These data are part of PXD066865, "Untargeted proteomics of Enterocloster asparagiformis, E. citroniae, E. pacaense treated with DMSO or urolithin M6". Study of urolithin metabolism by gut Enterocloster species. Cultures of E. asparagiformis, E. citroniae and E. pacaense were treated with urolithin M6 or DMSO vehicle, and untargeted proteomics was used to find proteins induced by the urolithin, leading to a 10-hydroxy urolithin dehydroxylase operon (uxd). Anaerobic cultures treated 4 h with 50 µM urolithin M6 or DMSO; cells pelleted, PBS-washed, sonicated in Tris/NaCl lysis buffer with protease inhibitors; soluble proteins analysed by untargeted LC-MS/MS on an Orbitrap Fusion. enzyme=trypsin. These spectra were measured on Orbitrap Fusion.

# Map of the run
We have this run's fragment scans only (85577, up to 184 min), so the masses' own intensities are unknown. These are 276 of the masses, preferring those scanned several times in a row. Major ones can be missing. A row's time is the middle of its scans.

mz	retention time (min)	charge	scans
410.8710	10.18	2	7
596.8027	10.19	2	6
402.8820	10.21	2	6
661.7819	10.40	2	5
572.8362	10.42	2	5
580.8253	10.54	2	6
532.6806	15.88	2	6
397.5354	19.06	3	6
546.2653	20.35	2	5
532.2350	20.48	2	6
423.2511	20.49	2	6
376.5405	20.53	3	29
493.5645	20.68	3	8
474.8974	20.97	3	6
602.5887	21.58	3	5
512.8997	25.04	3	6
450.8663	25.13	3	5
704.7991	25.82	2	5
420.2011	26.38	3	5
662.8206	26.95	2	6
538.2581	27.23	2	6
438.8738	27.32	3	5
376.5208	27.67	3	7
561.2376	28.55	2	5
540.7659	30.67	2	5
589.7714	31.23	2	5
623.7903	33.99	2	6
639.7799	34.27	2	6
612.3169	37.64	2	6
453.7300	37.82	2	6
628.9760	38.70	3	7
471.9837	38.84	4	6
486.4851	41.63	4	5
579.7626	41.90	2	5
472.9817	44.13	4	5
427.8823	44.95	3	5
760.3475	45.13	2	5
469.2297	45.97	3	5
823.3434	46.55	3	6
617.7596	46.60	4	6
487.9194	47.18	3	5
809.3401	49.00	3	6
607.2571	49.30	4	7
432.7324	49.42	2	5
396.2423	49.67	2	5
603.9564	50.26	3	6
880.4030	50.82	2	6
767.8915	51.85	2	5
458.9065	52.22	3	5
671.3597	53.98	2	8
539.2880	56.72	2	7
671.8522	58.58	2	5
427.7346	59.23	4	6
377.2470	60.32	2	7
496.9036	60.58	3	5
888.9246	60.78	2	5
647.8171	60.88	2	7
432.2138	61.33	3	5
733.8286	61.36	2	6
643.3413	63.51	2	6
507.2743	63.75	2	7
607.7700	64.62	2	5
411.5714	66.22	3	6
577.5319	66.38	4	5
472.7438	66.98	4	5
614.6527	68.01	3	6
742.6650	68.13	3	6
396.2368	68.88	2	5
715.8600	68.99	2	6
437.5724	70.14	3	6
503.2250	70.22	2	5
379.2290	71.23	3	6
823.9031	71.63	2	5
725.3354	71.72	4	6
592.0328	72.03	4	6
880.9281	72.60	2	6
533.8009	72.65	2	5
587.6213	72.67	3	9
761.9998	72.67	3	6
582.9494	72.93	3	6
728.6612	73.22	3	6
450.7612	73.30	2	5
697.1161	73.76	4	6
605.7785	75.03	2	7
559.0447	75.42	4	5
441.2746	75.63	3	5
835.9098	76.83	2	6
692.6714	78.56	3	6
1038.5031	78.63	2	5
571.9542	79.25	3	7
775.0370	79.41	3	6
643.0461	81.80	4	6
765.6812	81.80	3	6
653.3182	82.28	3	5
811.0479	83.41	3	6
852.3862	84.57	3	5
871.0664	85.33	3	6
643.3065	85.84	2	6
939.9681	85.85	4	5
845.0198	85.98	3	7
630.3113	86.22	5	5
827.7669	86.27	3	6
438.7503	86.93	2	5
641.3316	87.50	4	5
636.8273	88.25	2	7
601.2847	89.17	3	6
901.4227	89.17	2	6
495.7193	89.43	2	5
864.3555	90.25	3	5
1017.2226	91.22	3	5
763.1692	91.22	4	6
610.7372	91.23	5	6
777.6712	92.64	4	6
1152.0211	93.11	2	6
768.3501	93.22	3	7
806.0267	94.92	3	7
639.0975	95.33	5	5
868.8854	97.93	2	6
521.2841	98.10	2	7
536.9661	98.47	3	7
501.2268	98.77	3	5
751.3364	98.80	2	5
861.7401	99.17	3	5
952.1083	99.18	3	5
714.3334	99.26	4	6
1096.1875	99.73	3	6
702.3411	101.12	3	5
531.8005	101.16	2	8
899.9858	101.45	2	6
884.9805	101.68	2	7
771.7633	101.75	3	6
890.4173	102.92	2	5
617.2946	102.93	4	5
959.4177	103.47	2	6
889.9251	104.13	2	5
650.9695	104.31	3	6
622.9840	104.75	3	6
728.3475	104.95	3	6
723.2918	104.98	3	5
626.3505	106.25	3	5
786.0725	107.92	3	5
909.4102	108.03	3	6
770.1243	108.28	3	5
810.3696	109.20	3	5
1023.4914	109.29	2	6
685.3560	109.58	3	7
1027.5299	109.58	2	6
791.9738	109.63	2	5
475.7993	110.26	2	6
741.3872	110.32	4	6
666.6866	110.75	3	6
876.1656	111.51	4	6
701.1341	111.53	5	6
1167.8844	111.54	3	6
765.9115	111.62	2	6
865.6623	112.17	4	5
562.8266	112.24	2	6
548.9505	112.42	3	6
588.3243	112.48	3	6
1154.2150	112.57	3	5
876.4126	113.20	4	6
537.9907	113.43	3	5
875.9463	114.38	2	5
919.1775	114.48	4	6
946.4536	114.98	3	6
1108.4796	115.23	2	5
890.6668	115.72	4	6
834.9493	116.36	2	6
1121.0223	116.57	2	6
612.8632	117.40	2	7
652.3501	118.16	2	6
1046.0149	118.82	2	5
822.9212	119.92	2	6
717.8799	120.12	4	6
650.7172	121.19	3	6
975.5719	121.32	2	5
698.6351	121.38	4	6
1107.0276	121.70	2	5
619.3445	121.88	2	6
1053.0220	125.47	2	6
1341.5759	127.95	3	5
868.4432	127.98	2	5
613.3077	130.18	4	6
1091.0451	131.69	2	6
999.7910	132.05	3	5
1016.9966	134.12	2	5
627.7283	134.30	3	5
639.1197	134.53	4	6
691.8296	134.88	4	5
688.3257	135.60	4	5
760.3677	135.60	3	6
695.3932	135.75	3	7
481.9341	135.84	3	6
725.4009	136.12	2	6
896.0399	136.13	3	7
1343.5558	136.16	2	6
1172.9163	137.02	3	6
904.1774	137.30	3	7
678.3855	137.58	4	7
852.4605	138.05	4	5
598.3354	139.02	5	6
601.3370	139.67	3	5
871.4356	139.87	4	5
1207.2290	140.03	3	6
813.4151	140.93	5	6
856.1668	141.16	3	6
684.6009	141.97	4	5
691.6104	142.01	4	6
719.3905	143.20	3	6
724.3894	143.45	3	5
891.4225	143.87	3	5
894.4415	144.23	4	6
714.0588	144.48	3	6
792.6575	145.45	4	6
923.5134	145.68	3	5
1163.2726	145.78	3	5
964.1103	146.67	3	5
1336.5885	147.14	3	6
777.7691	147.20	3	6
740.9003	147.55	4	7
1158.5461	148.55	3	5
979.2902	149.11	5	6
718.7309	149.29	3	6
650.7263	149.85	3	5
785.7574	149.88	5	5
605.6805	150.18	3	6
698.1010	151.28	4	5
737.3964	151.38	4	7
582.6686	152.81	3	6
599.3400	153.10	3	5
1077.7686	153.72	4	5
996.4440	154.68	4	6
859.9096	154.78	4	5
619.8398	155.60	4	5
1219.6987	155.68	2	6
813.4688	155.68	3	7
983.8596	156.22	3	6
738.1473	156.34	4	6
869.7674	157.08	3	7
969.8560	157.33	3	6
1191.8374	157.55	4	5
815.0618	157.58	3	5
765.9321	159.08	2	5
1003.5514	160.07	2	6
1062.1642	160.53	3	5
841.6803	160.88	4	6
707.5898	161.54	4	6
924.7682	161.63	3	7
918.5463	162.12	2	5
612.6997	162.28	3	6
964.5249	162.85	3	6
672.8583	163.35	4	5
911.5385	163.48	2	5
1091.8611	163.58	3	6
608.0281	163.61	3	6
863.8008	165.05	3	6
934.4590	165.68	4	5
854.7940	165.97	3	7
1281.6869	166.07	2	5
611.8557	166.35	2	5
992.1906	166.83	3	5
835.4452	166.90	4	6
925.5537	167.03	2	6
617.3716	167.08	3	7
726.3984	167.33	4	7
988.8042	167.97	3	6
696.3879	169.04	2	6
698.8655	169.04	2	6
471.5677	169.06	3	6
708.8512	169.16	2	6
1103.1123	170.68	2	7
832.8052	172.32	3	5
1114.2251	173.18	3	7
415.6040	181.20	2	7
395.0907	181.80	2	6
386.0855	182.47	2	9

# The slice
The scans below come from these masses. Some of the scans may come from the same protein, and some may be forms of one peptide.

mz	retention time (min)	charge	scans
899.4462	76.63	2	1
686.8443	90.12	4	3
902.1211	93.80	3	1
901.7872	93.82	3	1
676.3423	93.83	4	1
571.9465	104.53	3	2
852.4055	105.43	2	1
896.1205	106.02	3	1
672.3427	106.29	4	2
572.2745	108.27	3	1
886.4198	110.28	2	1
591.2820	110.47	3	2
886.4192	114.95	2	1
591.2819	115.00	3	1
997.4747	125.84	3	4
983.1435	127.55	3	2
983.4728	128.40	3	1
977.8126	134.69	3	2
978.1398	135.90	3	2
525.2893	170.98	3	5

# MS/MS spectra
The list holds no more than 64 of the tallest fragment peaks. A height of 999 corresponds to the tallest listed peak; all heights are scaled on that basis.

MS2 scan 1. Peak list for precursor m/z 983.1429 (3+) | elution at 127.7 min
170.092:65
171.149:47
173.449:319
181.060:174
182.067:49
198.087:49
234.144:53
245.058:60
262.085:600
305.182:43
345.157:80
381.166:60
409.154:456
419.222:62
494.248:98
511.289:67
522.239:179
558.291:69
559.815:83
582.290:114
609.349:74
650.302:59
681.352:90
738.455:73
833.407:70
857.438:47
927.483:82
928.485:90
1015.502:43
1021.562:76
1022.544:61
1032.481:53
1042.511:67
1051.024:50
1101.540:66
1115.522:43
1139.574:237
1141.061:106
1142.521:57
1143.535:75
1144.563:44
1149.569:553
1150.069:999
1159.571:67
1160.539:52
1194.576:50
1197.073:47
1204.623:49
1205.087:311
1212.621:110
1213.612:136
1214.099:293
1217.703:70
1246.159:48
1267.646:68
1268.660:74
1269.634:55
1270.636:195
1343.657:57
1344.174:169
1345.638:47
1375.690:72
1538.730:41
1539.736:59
Annotated peaks: 234.14 y2+ +SK, 305.18 y3+ +A, 419.22 y4+ +N, 582.29 y5+ +Y, 681.35 y6+ +V, 927.48 y8+ +FV, 1042.51 y9+ +D, 1139.57 y10+ +P, 1267.65 y11+ +K, 1149.57 y20++, 1213.61 y21++ +Q, 1343.66 y23++ +FI, 262.09 b2+ +NM[Oxidation], 409.15 b3+ +F, 522.24 b4+ +I, 650.30 b5+ +Q, 1141.06 y20-NH3++, 1205.09 y21-NH3++, 198.09 b2-CH4SO+, 245.06 b2-NH3+, 345.16 b3-CH4SO+, 381.17 a3+, 558.29 int. PDFVV, 928.49 y8+ M+1, 1150.07 y20++ M+1
Ranking: {"NM[Oxidation]FIQPTAEELENFKPDFVVYNASK": "99%"}
From: Phosphoenolpyruvate carboxykinase (ATP) (pckA, A0A3E2VHP9, Enterocloster citroniae)

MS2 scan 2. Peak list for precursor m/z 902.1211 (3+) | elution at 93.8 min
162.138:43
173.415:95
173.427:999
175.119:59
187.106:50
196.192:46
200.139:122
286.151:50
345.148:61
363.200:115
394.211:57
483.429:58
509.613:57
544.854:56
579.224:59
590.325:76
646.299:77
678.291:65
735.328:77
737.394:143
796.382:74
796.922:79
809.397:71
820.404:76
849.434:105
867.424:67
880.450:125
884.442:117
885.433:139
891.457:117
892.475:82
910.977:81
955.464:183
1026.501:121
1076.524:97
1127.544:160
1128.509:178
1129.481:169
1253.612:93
Annotated peaks: 175.12 y1+ +R, 363.20 y3+ +TS, 590.33 y5+ +NI, 737.39 y6+ +F, 955.46 y8+ +AM[Oxidation], 1026.50 y9+ +A, 1127.54 y10+ +T, 200.14 b2+ +AK
Ranking: {"AKVENYKELGLNSETAAM[Oxidation]FNITSR isolated at M+2": "90%"}
From: Phosphoenolpyruvate carboxykinase (ATP) (pckA, A0A3E2VHP9, Enterocloster citroniae)

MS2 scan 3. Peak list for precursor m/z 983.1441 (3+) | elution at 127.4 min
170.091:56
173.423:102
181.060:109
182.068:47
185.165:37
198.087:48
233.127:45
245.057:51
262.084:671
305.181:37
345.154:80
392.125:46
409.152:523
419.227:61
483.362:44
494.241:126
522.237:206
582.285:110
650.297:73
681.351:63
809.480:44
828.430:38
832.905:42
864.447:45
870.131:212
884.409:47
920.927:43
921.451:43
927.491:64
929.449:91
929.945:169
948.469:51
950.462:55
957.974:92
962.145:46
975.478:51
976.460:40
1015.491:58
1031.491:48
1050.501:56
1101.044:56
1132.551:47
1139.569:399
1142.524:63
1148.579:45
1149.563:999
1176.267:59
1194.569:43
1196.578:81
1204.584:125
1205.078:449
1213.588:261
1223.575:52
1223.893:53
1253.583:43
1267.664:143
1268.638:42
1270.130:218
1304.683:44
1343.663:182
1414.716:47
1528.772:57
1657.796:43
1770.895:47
The same precursor as scan 1 and at about the same time. Shared peaks include that scan's y5+, y6+, y8+, y10+, y11+, y20++, y21++ and y23++.
Annotated peaks: 305.18 y3+ +ASK, 419.23 y4+ +N, 582.29 y5+ +Y, 681.35 y6+ +V, 927.49 y8+ +FV, 1139.57 y10+ +PD, 1267.66 y11+ +K, 1414.72 y12+ +F, 1528.77 y13+ +N, 1657.80 y14+ +E, 1770.90 y15+ +L, 950.46 y16++ +E, 1050.50 y18++ +AE, 1101.04 y19++ +T, 1149.56 y20++ +P, 1213.59 y21++ +Q, 1270.13 y22++ +I, 1343.66 y23++ +F, 262.08 b2+ +NM[Oxidation], 409.15 b3+ +F, 522.24 b4+ +I, 650.30 b5+ +Q, 1204.58 y21-H2O++, 1205.08 y21-NH3++, 198.09 b2-CH4SO+, 245.06 b2-NH3+, 345.15 b3-CH4SO+, 392.13 b3-NH3+, 494.24 a4+
Ranking: {"NM[Oxidation]FIQPTAEELENFKPDFVVYNASK": "99%"}
From: Phosphoenolpyruvate carboxykinase (ATP) (pckA, A0A3E2VHP9, Enterocloster citroniae)

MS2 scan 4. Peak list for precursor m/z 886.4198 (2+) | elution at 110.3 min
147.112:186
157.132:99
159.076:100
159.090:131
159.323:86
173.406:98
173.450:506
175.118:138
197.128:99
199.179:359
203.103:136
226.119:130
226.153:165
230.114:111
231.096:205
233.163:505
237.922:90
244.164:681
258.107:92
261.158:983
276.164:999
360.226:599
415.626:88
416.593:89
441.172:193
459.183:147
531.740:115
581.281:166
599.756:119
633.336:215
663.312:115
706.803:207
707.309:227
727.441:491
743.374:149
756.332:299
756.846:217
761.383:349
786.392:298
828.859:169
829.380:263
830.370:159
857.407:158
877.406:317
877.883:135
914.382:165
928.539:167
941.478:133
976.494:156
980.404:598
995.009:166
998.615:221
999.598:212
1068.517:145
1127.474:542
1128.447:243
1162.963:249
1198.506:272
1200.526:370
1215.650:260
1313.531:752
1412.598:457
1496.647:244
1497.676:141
Annotated peaks: 175.12 y1+ +R, 276.16 y2+ +T, 980.40 y8+, 1127.47 y9+ +F, 1198.51 y10+ +A, 599.76 y10++, 1313.53 y11+ +D, 1412.60 y12+ +V, 706.80 y12++, 756.33 y13++ +V, 261.16 b2+ +LF, 360.23 b3+ +V, 1496.65 b13+, 233.16 a2+, 877.41 precursor-H2O++, 707.31 y12++ M+1
Ranking: {"LFVVDAFC[+58.0055]GANK[+58.0055]DTR": "30%"}
From: Phosphoenolpyruvate carboxykinase (ATP) (pckA, A0A3E2VHP9, Enterocloster citroniae), if the peptide is right

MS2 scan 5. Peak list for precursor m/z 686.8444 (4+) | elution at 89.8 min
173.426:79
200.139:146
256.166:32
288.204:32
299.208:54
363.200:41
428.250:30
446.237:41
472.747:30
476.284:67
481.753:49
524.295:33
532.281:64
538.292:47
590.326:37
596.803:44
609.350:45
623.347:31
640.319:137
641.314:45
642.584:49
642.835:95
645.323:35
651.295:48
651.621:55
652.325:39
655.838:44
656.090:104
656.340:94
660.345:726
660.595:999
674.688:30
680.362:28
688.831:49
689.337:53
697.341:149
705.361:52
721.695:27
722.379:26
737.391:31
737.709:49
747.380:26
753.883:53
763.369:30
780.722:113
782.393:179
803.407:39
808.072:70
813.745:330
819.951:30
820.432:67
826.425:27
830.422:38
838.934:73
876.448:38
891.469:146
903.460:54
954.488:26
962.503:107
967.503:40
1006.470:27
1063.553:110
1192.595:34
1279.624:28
Annotated peaks: none
Ranking: not identified

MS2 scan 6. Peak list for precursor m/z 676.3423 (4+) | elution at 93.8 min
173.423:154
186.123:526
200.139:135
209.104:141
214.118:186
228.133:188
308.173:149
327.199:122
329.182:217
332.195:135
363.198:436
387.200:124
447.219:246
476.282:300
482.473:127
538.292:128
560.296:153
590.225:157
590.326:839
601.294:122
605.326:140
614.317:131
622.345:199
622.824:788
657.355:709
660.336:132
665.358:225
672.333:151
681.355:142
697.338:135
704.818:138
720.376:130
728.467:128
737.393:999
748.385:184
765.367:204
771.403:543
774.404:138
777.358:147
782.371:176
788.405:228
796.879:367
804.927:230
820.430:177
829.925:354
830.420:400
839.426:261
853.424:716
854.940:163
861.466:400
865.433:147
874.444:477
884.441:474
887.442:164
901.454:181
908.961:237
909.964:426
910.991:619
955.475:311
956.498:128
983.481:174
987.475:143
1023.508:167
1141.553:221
Annotated peaks: 363.20 y3+ +TSR, 476.28 y4+ +I, 590.33 y5+ +N, 737.39 y6+ +F, 200.14 b2+ +AK, 538.29 b9++, 788.41 b14++, 874.44 b16++ +TA, 909.96 b17++ +A, 983.48 b18++ +M[Oxidation], 820.43 y7-CH4SO+, 829.93 b15-H2O++, 830.42 b15-NH3++, 865.43 b16-H2O++, 901.45 b17-NH3++, 660.34 precursor-CH4SO++++, 329.18 int. NIT
Ranking: {"AKVENYKELGLNSETAAM[Oxidation]FNITSR": "90%"}
From: Phosphoenolpyruvate carboxykinase (ATP) (pckA, A0A3E2VHP9, Enterocloster citroniae)

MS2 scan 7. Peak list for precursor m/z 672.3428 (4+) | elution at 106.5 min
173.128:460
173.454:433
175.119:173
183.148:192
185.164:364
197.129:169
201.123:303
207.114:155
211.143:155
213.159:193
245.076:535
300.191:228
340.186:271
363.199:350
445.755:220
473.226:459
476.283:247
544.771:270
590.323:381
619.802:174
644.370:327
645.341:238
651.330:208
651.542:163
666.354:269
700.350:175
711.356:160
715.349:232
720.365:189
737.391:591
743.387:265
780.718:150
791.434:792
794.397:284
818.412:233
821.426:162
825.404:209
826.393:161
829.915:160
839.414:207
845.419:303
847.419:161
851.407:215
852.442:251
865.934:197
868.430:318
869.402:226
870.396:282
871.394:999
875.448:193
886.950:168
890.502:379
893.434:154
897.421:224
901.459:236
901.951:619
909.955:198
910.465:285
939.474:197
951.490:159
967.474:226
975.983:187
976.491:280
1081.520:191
Compared with scan 6, the neutral mass is about 16.00 Da lighter. The peaks in common include scan 6's b17++, y3+, y4+, y5+ and y6+.
Annotated peaks: 175.12 y1+ +R, 363.20 y3+ +TS, 476.28 y4+ +I, 590.32 y5+ +N, 737.39 y6+ +F, 868.43 y7+ +M, 939.47 y8+ +A, 909.96 b17++, 720.37 y6-NH3+, 851.41 y7-NH3+, 829.92 b15-H2O++, 865.93 b16-NH3++, 901.46 b17-NH3++, 910.47 b17++ M+1
Ranking: {"AKVENYKELGLNSETAAMFNITSR": "90%"}
From: Phosphoenolpyruvate carboxykinase (ATP) (pckA, A0A3E2VHP9, Enterocloster citroniae)

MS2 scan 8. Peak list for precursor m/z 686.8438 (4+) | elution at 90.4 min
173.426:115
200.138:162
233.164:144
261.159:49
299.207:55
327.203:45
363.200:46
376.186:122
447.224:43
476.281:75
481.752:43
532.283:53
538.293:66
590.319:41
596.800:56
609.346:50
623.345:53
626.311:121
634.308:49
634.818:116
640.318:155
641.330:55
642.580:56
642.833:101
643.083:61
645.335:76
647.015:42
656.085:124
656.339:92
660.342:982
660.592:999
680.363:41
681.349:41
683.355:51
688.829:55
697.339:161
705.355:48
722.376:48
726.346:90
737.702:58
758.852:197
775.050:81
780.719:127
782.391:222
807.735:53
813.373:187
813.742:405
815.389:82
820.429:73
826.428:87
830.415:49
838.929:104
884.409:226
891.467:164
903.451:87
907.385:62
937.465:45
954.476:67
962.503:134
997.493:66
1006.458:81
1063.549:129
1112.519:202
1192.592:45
Annotated peaks: none
Ranking: no reliable match

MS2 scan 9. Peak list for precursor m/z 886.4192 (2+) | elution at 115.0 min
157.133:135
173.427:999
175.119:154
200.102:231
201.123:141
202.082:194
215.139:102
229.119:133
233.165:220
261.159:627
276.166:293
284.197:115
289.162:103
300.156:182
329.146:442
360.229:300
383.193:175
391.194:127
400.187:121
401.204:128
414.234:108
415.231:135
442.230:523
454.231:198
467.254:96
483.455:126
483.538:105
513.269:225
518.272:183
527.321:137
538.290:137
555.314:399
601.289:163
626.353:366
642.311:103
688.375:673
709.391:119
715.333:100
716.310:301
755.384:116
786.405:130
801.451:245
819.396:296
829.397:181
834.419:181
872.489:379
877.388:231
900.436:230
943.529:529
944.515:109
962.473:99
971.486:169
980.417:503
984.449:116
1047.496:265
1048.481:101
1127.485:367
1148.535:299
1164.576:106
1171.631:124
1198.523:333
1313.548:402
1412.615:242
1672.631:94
Annotated peaks: 175.12 y1+ +R, 276.17 y2+ +T, 391.19 y3+ +D, 819.40 y7+, 980.42 y8+ +C[+58.0055], 1127.49 y9+ +F, 1198.52 y10+ +A, 1313.55 y11+ +D, 1412.62 y12+ +V, 261.16 b2+ +LF, 360.23 b3+ +V, 401.20 y7-H2O++, 233.17 a2+
Ranking: {"LFVVDAFC[+58.0055]GANK[+58.0055]DTR": "35%"}
From: Phosphoenolpyruvate carboxykinase (ATP) (pckA, A0A3E2VHP9, Enterocloster citroniae), if the peptide is right

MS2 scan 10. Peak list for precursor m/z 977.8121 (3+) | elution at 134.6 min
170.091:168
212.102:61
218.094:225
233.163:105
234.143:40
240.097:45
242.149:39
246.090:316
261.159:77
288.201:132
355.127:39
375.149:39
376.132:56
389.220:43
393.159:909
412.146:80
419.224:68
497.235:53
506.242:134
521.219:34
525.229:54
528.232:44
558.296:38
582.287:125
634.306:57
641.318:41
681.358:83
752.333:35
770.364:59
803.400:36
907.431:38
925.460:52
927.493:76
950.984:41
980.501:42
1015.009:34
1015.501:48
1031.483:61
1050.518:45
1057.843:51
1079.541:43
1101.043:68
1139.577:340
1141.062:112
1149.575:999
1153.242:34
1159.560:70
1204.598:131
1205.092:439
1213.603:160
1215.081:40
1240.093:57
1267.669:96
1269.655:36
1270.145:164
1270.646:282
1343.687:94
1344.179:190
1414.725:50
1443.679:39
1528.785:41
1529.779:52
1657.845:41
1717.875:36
Compared with scan 1, the neutral mass is about 15.99 Da lighter. Recurring here: scan 1's y5+, y6+, y8+, y10+, y11+, y20++, y21++ and y23++. Shifted by that mass: that scan's b2+ to 246.09, b3+ to 393.16, b4+ to 506.24, b5+ to 634.31.
Annotated peaks: 234.14 y2+ +SK, 419.22 y4+ +NA, 582.29 y5+ +Y, 681.36 y6+ +V, 927.49 y8+ +FV, 1139.58 y10+ +PD, 1267.67 y11+ +K, 1414.73 y12+ +F, 1528.79 y13+ +N, 1657.85 y14+ +E, 1015.01 y17++ +EEL, 1050.52 y18++ +A, 1101.04 y19++ +T, 1149.58 y20++ +P, 1213.60 y21++ +Q, 1270.15 y22++ +I, 1343.69 y23++ +F, 246.09 b2+ +NM, 393.16 b3+ +F, 506.24 b4+ +I, 634.31 b5+ +Q, 1141.06 y20-NH3++, 1204.60 y21-H2O++, 1205.09 y21-NH3++, 375.15 b3-H2O+, 376.13 b3-NH3+, 218.09 a2+, 233.16 int. FI-CO, 242.15 int. IQ, 261.16 int. FI, 389.22 int. FIQ, 528.23 int. PTAEE, 558.30 int. PDFVV, 641.32 int. PTAEEL, 1270.65 y22++ M+1, 1344.18 y23++ M+1, 1529.78 y13+ M+1
Ranking: {"NMFIQPTAEELENFKPDFVVYNASK": "99%"}
From: Phosphoenolpyruvate carboxykinase (ATP) (pckA, A0A3E2VHP9, Enterocloster citroniae)

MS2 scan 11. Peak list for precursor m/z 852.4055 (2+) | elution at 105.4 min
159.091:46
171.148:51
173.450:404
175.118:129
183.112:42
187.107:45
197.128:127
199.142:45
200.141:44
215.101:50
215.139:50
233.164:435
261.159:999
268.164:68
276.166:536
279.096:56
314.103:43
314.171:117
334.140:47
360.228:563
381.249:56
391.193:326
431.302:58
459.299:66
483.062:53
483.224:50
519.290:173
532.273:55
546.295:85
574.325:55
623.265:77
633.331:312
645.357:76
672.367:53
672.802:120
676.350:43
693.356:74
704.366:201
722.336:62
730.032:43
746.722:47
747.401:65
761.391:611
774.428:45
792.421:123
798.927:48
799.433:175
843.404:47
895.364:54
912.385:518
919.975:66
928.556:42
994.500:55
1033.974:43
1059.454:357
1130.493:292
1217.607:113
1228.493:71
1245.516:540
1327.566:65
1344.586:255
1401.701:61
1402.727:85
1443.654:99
Annotated peaks: 175.12 y1+ +R, 276.17 y2+ +T, 391.19 y3+ +D, 519.29 y4+ +K, 633.33 y5+ +N, 704.37 y6+ +A, 761.39 y7+ +G, 912.39 y8+ +C[+47.9847], 1059.45 y9+ +F, 1130.49 y10+ +A, 1245.52 y11+ +D, 623.27 y11++, 1344.59 y12+ +V, 672.80 y12++, 1443.65 y13+ +V, 722.34 y13++, 261.16 b2+ +LF, 360.23 b3+ +V, 459.30 b4+ +V, 574.33 b5+ +D, 645.36 b6+ +A, 792.42 b7+ +F, 895.36 y8-NH3+, 1228.49 y11-NH3+, 1327.57 y12-NH3+, 774.43 b7-H2O+, 233.16 a2+, 431.30 a4+, 843.40 precursor-H2O++, 187.11 int. VD-CO, 215.10 int. VD, 314.17 int. VVD, 334.14 int. DAF
Ranking: {"LFVVDAFC[+47.9847]GANKDTR": "40%"}
From: Phosphoenolpyruvate carboxykinase (ATP) (pckA, A0A3E2VHP9, Enterocloster citroniae), if the peptide is right

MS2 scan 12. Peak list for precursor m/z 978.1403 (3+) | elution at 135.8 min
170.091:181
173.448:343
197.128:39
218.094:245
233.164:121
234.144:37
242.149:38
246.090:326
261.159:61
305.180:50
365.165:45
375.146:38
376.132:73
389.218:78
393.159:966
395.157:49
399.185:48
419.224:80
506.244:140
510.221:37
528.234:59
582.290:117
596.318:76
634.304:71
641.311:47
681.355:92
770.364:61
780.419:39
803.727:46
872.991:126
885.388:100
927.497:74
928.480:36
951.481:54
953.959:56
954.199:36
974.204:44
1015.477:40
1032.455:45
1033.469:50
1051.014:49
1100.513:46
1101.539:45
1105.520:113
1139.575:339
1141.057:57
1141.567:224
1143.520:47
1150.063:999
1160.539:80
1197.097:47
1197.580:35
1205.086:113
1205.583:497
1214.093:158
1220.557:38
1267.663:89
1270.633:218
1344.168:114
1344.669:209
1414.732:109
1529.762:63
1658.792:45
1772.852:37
Annotated peaks: 234.14 y2+ +SK, 305.18 y3+ +A, 419.22 y4+ +N, 582.29 y5+ +Y, 681.36 y6+ +V, 780.42 y7+ +V, 927.50 y8+ +F, 1139.58 y10+ +PD, 1267.66 y11+ +K, 1414.73 y12+ +F, 1529.76 y13+ +D, 1658.79 y14+ +E, 1015.48 y17++ +EEL, 1051.01 y18++ +A, 1101.54 y19++ +T, 1150.06 y20++ +P, 1214.09 y21++ +Q, 1270.63 y22++ +I, 1344.17 y23++ +F, 246.09 b2+ +NM, 393.16 b3+ +F, 506.24 b4+ +I, 634.30 b5+ +Q, 1141.06 y20-H2O++, 1141.57 y20-NH3++, 1205.09 y21-H2O++, 1205.58 y21-NH3++, 375.15 b3-H2O+, 376.13 b3-NH3+, 1143.52 b10-H2O+, 218.09 a2+, 365.17 a3+, 233.16 int. FI-CO, 242.15 int. IQ, 261.16 int. FI, 389.22 int. FIQ, 399.19 int. PTAE, 641.31 int. PTAEEL, 1344.67 y23++ M+1
Ranking: {"NMFIQPTAEELEDFKPDFVVYNASK": "99%"}
From: Phosphoenolpyruvate carboxykinase (ATP) (pckA, A0A3E2VHP9, Enterocloster citroniae) (or a close relative)

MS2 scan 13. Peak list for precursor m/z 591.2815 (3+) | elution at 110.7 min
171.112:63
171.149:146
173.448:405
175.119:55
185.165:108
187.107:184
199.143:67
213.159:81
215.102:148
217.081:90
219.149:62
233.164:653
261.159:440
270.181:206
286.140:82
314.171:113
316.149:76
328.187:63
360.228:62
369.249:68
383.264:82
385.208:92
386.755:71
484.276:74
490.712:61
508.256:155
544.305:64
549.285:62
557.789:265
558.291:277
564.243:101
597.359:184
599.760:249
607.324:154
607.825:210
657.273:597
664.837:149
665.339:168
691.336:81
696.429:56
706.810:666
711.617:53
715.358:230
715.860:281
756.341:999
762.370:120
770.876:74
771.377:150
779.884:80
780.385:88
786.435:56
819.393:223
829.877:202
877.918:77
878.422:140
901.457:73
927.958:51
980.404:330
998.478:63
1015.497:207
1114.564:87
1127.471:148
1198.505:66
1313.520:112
Annotated peaks: 175.12 y1+ +R, 691.34 y5+, 762.37 y6+ +A, 819.39 y7+ +G, 980.40 y8+ +C[+58.0055], 490.71 y8++, 1127.47 y9+ +F, 564.24 y9++, 1198.51 y10+ +A, 599.76 y10++, 657.27 y11++ +D, 706.81 y12++ +V, 756.34 y13++ +V, 829.88 y14++ +F, 261.16 b2+ +LF, 360.23 b3+ +V, 233.16 a2+, 171.15 int. VV-CO, 187.11 int. VD-CO, 199.14 int. VV, 215.10 int. VD, 217.08 int. DT, 286.14 int. VDA, 314.17 int. VVD, 385.21 int. VVDA
Ranking: {"LFVVDAFC[+58.0055]GANK[+58.0055]DTR": "35%"}
From: Phosphoenolpyruvate carboxykinase (ATP) (pckA, A0A3E2VHP9, Enterocloster citroniae), if the peptide is right

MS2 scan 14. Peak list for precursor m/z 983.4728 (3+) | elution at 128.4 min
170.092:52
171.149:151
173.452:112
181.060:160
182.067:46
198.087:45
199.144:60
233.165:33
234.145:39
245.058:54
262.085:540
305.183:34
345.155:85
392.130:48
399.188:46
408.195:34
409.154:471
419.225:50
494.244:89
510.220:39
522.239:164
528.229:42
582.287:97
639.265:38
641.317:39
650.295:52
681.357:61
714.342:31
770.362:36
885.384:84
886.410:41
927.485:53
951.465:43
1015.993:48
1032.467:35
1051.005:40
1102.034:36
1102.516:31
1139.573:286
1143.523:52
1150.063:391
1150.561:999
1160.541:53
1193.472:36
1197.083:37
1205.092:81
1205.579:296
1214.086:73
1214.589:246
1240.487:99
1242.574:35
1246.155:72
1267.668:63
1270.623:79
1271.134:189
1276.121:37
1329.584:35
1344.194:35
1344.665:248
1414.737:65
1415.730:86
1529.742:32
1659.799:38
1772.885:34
Relative to scan 12, the neutral mass is about 16.00 Da heavier. Shared peaks include that scan's y8+, y10+, y11+, y12+, y18++, y20++, y21++ and y22++. Shifted by that mass: scan 12's b2+ to 262.09, b3+ to 409.15, b4+ to 522.24, b5+ to 650.30.
Annotated peaks: 234.15 y2+ +SK, 305.18 y3+ +A, 419.23 y4+ +N, 582.29 y5+ +Y, 681.36 y6+ +V, 927.49 y8+ +FV, 1139.57 y10+ +PD, 1267.67 y11+ +K, 1414.74 y12+ +F, 1051.01 y18++, 1150.06 y20++ +PT, 1214.09 y21++ +Q, 1270.62 y22++ +I, 262.09 b2+ +NM[Oxidation], 409.15 b3+ +F, 522.24 b4+ +I, 650.30 b5+ +Q, 1205.09 y21-H2O++, 1205.58 y21-NH3++, 198.09 b2-CH4SO+, 245.06 b2-NH3+, 345.16 b3-CH4SO+, 392.13 b3-NH3+, 494.24 a4+, 171.15 int. VV-CO, 199.14 int. VV, 399.19 int. PTAE, 408.20 int. M[Oxidation]FI, 528.23 int. PTAEE, 641.32 int. PTAEEL, 1150.56 y20++ M+1, 1271.13 y22++ M+1, 1415.73 y12+ M+1
Ranking: {"NM[Oxidation]FIQPTAEELEDFKPDFVVYNASK": "99%"}
From: Phosphoenolpyruvate carboxykinase (ATP) (pckA, A0A3E2VHP9, Enterocloster citroniae) (or a close relative)

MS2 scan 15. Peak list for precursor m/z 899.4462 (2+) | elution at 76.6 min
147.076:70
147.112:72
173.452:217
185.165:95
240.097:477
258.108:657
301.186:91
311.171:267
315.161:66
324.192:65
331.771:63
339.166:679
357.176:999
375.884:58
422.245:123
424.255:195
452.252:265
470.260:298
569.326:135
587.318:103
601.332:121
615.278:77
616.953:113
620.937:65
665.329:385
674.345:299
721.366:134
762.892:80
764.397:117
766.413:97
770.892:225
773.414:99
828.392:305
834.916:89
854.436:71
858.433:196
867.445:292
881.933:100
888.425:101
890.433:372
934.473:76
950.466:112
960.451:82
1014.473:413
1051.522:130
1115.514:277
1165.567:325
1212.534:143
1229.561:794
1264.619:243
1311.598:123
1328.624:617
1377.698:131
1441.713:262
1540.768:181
Annotated peaks: 147.11 y1+ +K, 422.25 y3+ +M[Oxidation]K, 665.33 y6+ +GGE, 828.39 y7+ +Y, 1014.47 y8+ +W, 1115.51 y9+ +T, 1229.56 y10+ +N, 615.28 y10++, 1328.62 y11+ +V, 1441.71 y12+ +I, 721.37 y12++, 1540.77 y13+ +V, 770.89 y13++, 834.92 y14++ +Q, 258.11 b2+ +EQ, 357.18 b3+ +V, 470.26 b4+ +I, 569.33 b5+ +V, 601.33 y6-CH4SO+, 764.40 y7-CH4SO+, 950.47 y8-CH4SO+, 1051.52 y9-CH4SO+, 1165.57 y10-CH4SO+, 1212.53 y10-NH3+, 1311.60 y11-NH3+, 240.10 b2-H2O+, 339.17 b3-H2O+, 452.25 b4-H2O+, 766.41 b7-H2O+, 867.45 precursor-CH4SO++, 890.43 precursor-H2O++
Ranking: {"EQVIVNTWYGGEM[Oxidation]KK": "99%"}
From: Phosphoenolpyruvate carboxykinase (ATP) (pckA, A0A3E2VHP9, Enterocloster citroniae)

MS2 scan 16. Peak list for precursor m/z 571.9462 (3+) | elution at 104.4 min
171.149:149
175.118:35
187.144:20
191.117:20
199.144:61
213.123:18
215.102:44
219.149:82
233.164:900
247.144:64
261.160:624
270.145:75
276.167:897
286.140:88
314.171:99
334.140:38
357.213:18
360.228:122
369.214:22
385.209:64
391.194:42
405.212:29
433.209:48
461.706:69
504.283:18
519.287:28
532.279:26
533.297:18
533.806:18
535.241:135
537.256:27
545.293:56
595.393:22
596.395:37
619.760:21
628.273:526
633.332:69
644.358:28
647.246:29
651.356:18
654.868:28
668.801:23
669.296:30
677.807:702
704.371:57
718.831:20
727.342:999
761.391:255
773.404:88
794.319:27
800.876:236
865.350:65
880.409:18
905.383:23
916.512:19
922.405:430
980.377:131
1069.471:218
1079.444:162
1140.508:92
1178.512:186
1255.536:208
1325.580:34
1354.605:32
Annotated peaks: 175.12 y1+ +R, 276.17 y2+ +T, 391.19 y3+ +D, 519.29 y4+ +K, 633.33 y5+ +N, 704.37 y6+ +A, 761.39 y7+ +G, 922.41 y8+ +C[+58.0055], 461.71 y8++, 1069.47 y9+ +F, 535.24 y9++, 1140.51 y10+ +A, 1255.54 y11+ +D, 628.27 y11++, 1354.61 y12+ +V, 677.81 y12++, 727.34 y13++ +V, 800.88 y14++ +F, 261.16 b2+ +LF, 360.23 b3+ +V, 905.38 y8-NH3+, 619.76 y11-NH3++, 668.80 y12-H2O++, 669.30 y12-NH3++, 718.83 y13-NH3++, 1178.51 b11-NH3+, 233.16 a2+, 171.15 int. VV-CO, 199.14 int. VV, 215.10 int. VD, 219.15 int. FV-CO, 247.14 int. FV, 286.14 int. VDA, 314.17 int. VVD, 334.14 int. DAF, 385.21 int. VVDA, 433.21 int. VDAF
Ranking: {"LFVVDAFC[+58.0055]GANKDTR": "90%"}
From: Phosphoenolpyruvate carboxykinase (ATP) (pckA, A0A3E2VHP9, Enterocloster citroniae)

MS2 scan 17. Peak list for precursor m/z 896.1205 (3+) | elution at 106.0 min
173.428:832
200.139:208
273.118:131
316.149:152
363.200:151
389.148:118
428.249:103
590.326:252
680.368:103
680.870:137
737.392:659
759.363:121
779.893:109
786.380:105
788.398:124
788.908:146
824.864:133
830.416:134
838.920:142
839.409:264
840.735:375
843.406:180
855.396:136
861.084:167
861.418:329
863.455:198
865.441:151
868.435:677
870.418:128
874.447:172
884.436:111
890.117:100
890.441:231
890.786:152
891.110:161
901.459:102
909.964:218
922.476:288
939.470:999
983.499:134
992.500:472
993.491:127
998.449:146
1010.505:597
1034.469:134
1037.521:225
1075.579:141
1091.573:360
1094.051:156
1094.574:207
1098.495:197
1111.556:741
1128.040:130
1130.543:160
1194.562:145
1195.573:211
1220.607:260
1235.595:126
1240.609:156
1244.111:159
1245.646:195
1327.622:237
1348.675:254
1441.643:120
The same neutral mass as scan 7, in a different charge state and at about the same time. Recurring here: that scan's b17++, y3+, y5+, y6+, y7+ and y8+.
Annotated peaks: 363.20 y3+ +TSR, 590.33 y5+ +NI, 737.39 y6+ +F, 868.44 y7+ +M, 939.47 y8+ +A, 1010.51 y9+ +A, 1111.56 y10+ +T, 1240.61 y11+ +E, 1327.62 y12+ +S, 1244.11 y22++, 200.14 b2+ +AK, 428.25 b4+ +VE, 1075.58 b9+, 680.37 b12++ +GLN, 788.40 b14++ +SE, 838.92 b15++ +T, 874.45 b16++ +A, 909.96 b17++ +A, 992.50 y9-H2O+, 993.49 y9-NH3+, 1235.60 y22-NH3++, 779.89 b14-NH3++, 830.42 b15-NH3++, 865.44 b16-H2O++, 901.46 b17-NH3++, 890.12 precursor-H2O+++, 890.44 precursor-NH3+++, 680.87 b12++ M+1
Ranking: {"AKVENYKELGLNSETAAMFNITSR": "99%"}
From: Phosphoenolpyruvate carboxykinase (ATP) (pckA, A0A3E2VHP9, Enterocloster citroniae)
Probably co-isolated: SLDEGAEVEFEVVNGAK (2+, m/z 896.93): 316.15 b3+, 863.46 y8+, 1091.57 y10+, 1220.61 y11+, 1348.68 y13+

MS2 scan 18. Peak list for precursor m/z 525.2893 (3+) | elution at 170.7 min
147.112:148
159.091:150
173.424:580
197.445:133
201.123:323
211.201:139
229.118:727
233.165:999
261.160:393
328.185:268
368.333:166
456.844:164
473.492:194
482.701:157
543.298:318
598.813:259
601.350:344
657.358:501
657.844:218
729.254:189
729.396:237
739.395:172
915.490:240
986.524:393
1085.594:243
Annotated peaks: 147.11 y1+ +K, 601.35 y5+, 729.40 y6+ +Q, 915.49 y7+ +W, 986.52 y8+ +A, 1085.59 y9+ +V, 543.30 y9++, 657.36 y11++ +VE, 261.16 b2+ +FI, 598.81 y10-H2O++, 233.17 a2+, 201.12 int. VE-CO, 229.12 int. VE, 328.19 int. VEV, 159.09 imm W
Ranking: {"FIVEVAWQAHFVK": "99%"}
From: Phosphoenolpyruvate carboxykinase (ATP) (pckA, A0A3E2VHP9, Enterocloster citroniae)

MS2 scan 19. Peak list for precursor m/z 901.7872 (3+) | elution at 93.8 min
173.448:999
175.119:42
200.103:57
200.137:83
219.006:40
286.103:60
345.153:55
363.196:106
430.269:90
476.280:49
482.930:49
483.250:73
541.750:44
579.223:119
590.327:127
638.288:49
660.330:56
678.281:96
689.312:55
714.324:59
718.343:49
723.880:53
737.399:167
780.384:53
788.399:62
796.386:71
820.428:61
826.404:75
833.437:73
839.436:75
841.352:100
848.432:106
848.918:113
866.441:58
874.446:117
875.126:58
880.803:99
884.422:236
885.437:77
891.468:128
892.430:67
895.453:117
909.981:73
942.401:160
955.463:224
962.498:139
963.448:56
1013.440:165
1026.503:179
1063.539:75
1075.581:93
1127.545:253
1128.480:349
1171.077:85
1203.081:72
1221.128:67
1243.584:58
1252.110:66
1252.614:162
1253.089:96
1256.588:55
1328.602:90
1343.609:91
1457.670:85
Annotated peaks: 175.12 y1+ +R, 363.20 y3+ +TS, 476.28 y4+ +I, 590.33 y5+ +N, 737.40 y6+ +F, 884.42 y7+ +M[Oxidation], 955.46 y8+ +A, 1026.50 y9+ +A, 1127.55 y10+ +T, 1256.59 y11+ +E, 1343.61 y12+ +S, 1457.67 y13+ +N, 1252.11 y22++, 200.14 b2+ +AK, 833.44 b7+, 962.50 b8+ +E, 1075.58 b9+ +L, 723.88 b13++, 788.40 b14++ +E, 874.45 b16++ +TA, 909.98 b17++ +A, 1221.13 b22++, 820.43 y7-CH4SO+, 891.47 y8-CH4SO+, 1243.58 y22-NH3++, 895.45 precursor-H2O+++, 1252.61 y22++ M+1
Ranking: {"AKVENYKELGLNSETAAM[Oxidation]FNITSR isolated at M+1": "99%"}
From: Phosphoenolpyruvate carboxykinase (ATP) (pckA, A0A3E2VHP9, Enterocloster citroniae)

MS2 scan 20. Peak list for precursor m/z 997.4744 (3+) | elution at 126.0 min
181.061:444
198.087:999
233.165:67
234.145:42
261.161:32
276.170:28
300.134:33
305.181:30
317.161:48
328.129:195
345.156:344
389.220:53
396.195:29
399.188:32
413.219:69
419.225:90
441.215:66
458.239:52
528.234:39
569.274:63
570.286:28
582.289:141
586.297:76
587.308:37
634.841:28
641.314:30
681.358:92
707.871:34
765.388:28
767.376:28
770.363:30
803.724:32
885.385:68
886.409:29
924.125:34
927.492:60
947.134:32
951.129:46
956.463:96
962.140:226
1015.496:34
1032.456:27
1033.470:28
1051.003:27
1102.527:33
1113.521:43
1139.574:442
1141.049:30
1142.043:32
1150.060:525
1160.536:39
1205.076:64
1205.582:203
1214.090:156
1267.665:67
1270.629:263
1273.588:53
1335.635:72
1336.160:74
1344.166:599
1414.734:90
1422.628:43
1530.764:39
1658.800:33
Annotated peaks: none
Ranking: no peptide assigned

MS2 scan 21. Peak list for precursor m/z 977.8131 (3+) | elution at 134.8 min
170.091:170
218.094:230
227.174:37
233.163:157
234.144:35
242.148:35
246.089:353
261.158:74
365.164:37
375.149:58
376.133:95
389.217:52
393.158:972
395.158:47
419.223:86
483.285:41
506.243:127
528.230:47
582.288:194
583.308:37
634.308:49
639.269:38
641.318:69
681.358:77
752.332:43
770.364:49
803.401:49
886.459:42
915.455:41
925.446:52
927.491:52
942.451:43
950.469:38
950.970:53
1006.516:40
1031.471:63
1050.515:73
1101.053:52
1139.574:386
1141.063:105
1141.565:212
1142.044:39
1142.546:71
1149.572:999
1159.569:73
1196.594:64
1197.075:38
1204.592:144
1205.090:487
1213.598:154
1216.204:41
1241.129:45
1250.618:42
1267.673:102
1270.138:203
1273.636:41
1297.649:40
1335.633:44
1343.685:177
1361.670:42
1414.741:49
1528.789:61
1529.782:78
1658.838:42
Same precursor as scan 10 and at about the same time. Recurring here: that scan's y12+, y13+, y18++, y19++, y20++, y21++, y22++ and y23++.
Annotated peaks: 234.14 y2+ +SK, 419.22 y4+ +NA, 582.29 y5+ +Y, 681.36 y6+ +V, 927.49 y8+ +FV, 1139.57 y10+ +PD, 1267.67 y11+ +K, 1414.74 y12+ +F, 1528.79 y13+ +N, 950.47 y16++ +ELE, 1050.52 y18++ +AE, 1101.05 y19++ +T, 1149.57 y20++ +P, 1213.60 y21++ +Q, 1270.14 y22++ +I, 1343.69 y23++ +F, 246.09 b2+ +NM, 393.16 b3+ +F, 506.24 b4+ +I, 634.31 b5+ +Q, 1250.62 y11-NH3+, 1141.06 y20-NH3++, 1204.59 y21-H2O++, 1205.09 y21-NH3++, 375.15 b3-H2O+, 376.13 b3-NH3+, 218.09 a2+, 365.16 a3+, 233.16 int. FI-CO, 242.15 int. IQ, 261.16 int. FI, 389.22 int. FIQ, 528.23 int. PTAEE, 641.32 int. PTAEEL, 950.97 y16++ M+1, 1141.57 y20-NH3++ M+1, 1529.78 y13+ M+1
Ranking: {"NMFIQPTAEELENFKPDFVVYNASK": "99%"}
From: Phosphoenolpyruvate carboxykinase (ATP) (pckA, A0A3E2VHP9, Enterocloster citroniae)

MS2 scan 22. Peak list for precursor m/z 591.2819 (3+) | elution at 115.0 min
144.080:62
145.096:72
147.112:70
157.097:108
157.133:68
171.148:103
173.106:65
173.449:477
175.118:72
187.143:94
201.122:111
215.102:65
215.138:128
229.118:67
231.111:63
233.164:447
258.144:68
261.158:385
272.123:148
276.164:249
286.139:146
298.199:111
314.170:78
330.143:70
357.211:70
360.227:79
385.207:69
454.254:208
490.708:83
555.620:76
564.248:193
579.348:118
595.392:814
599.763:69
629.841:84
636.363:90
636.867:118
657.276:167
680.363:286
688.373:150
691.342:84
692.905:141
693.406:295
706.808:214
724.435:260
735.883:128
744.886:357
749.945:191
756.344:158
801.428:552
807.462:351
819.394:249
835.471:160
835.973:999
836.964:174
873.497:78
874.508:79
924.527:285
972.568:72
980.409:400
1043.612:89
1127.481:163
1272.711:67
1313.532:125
Annotated peaks: 175.12 y1+ +R, 276.16 y2+ +T, 691.34 y5+ +NK[+58.0055]D, 819.39 y7+ +GA, 980.41 y8+ +C[+58.0055], 490.71 y8++, 1127.48 y9+ +F, 564.25 y9++, 599.76 y10++ +A, 1313.53 y11+ +D, 657.28 y11++, 706.81 y12++ +V, 756.34 y13++ +V, 261.16 b2+ +LF, 360.23 b3+ +V, 233.16 a2+, 286.14 int. VDA, 314.17 int. VVD, 385.21 int. VVDA
Ranking: {"LFVVDAFC[+58.0055]GANK[+58.0055]DTR": "40%"}
From: Phosphoenolpyruvate carboxykinase (ATP) (pckA, A0A3E2VHP9, Enterocloster citroniae), if the peptide is right

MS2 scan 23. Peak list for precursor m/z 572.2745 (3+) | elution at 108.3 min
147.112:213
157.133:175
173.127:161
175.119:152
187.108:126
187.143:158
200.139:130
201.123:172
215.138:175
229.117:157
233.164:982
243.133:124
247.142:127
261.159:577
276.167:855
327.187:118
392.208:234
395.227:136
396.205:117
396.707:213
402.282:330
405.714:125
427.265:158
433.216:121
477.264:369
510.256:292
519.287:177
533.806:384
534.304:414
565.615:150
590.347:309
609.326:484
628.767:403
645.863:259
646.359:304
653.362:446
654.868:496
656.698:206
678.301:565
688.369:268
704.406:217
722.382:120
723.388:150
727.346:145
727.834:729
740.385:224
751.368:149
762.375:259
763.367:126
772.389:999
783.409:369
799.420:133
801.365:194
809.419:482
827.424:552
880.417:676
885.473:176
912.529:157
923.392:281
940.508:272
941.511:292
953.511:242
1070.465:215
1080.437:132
Against scan 16, this peptide measures about 0.98 Da heavier. Shared peaks include that scan's b2+, y1+, y2+ and y4+. Moved by the same mass, divided by the ion's charge: scan 16's y7+ to 762.38, y8+ to 923.39, y9+ to 1070.47, y11++ to 628.77, y12++ to 678.30.
Annotated peaks: 175.12 y1+ +R, 276.17 y2+ +T, 519.29 y4+ +KD, 762.38 y7+ +GAN[+0.9840], 923.39 y8+ +C[+58.0055], 1070.47 y9+ +F, 628.77 y11++ +DA, 678.30 y12++ +V, 727.83 y13++ +V, 801.37 y14++ +F, 261.16 b2+ +LF, 233.16 a2+
Ranking: {"LFVVDAFC[+58.0055]GAN[+0.9840]KDTR": "85%"}
From: Phosphoenolpyruvate carboxykinase (ATP) (pckA, A0A3E2VHP9, Enterocloster citroniae)

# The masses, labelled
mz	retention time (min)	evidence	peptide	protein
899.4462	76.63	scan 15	EQVIVNTWYGGEM[Oxidation]KK	pckA
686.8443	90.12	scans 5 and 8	unknown	-
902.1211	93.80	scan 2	AKVENYKELGLNSETAAM[Oxidation]FNITSR isolated at M+2	pckA
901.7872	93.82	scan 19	AKVENYKELGLNSETAAM[Oxidation]FNITSR isolated at M+1	pckA
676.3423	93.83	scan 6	AKVENYKELGLNSETAAM[Oxidation]FNITSR	pckA
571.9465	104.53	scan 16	LFVVDAFC[+58.0055]GANKDTR	pckA
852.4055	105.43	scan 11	LFVVDAFC[+47.9847]GANKDTR (only a guess)	pckA, if the peptide is right
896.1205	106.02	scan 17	AKVENYKELGLNSETAAMFNITSR	pckA
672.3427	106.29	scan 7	AKVENYKELGLNSETAAMFNITSR	pckA
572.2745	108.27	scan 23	LFVVDAFC[+58.0055]GAN[+0.9840]KDTR	pckA
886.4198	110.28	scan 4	LFVVDAFC[+58.0055]GANK[+58.0055]DTR (only a guess)	pckA, if the peptide is right
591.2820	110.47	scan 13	LFVVDAFC[+58.0055]GANK[+58.0055]DTR (only a guess)	pckA, if the peptide is right
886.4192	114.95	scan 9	LFVVDAFC[+58.0055]GANK[+58.0055]DTR (only a guess)	pckA, if the peptide is right
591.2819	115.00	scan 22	LFVVDAFC[+58.0055]GANK[+58.0055]DTR (only a guess)	pckA, if the peptide is right
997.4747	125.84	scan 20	unknown	-
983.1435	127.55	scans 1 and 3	NM[Oxidation]FIQPTAEELENFKPDFVVYNASK	pckA
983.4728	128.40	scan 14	NM[Oxidation]FIQPTAEELEDFKPDFVVYNASK	pckA (or a close relative)
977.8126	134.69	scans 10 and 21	NMFIQPTAEELENFKPDFVVYNASK	pckA
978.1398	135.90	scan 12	NMFIQPTAEELEDFKPDFVVYNASK	pckA (or a close relative)
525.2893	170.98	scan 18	FIVEVAWQAHFVK	pckA

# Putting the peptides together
- Scans 1, 2, 3, 6, 7, 10, 12, 14, 15, 16, 17, 18, 19, 21 and 23: 6 peptides of Phosphoenolpyruvate carboxykinase (ATP) (pckA, A0A3E2VHP9, Enterocloster citroniae). These scans cover residues 111-125 and 130-206 of its 534 residues. 1 of the peptides could also come from a close relative. Scans 4, 9, 11, 13 and 22 may belong here too.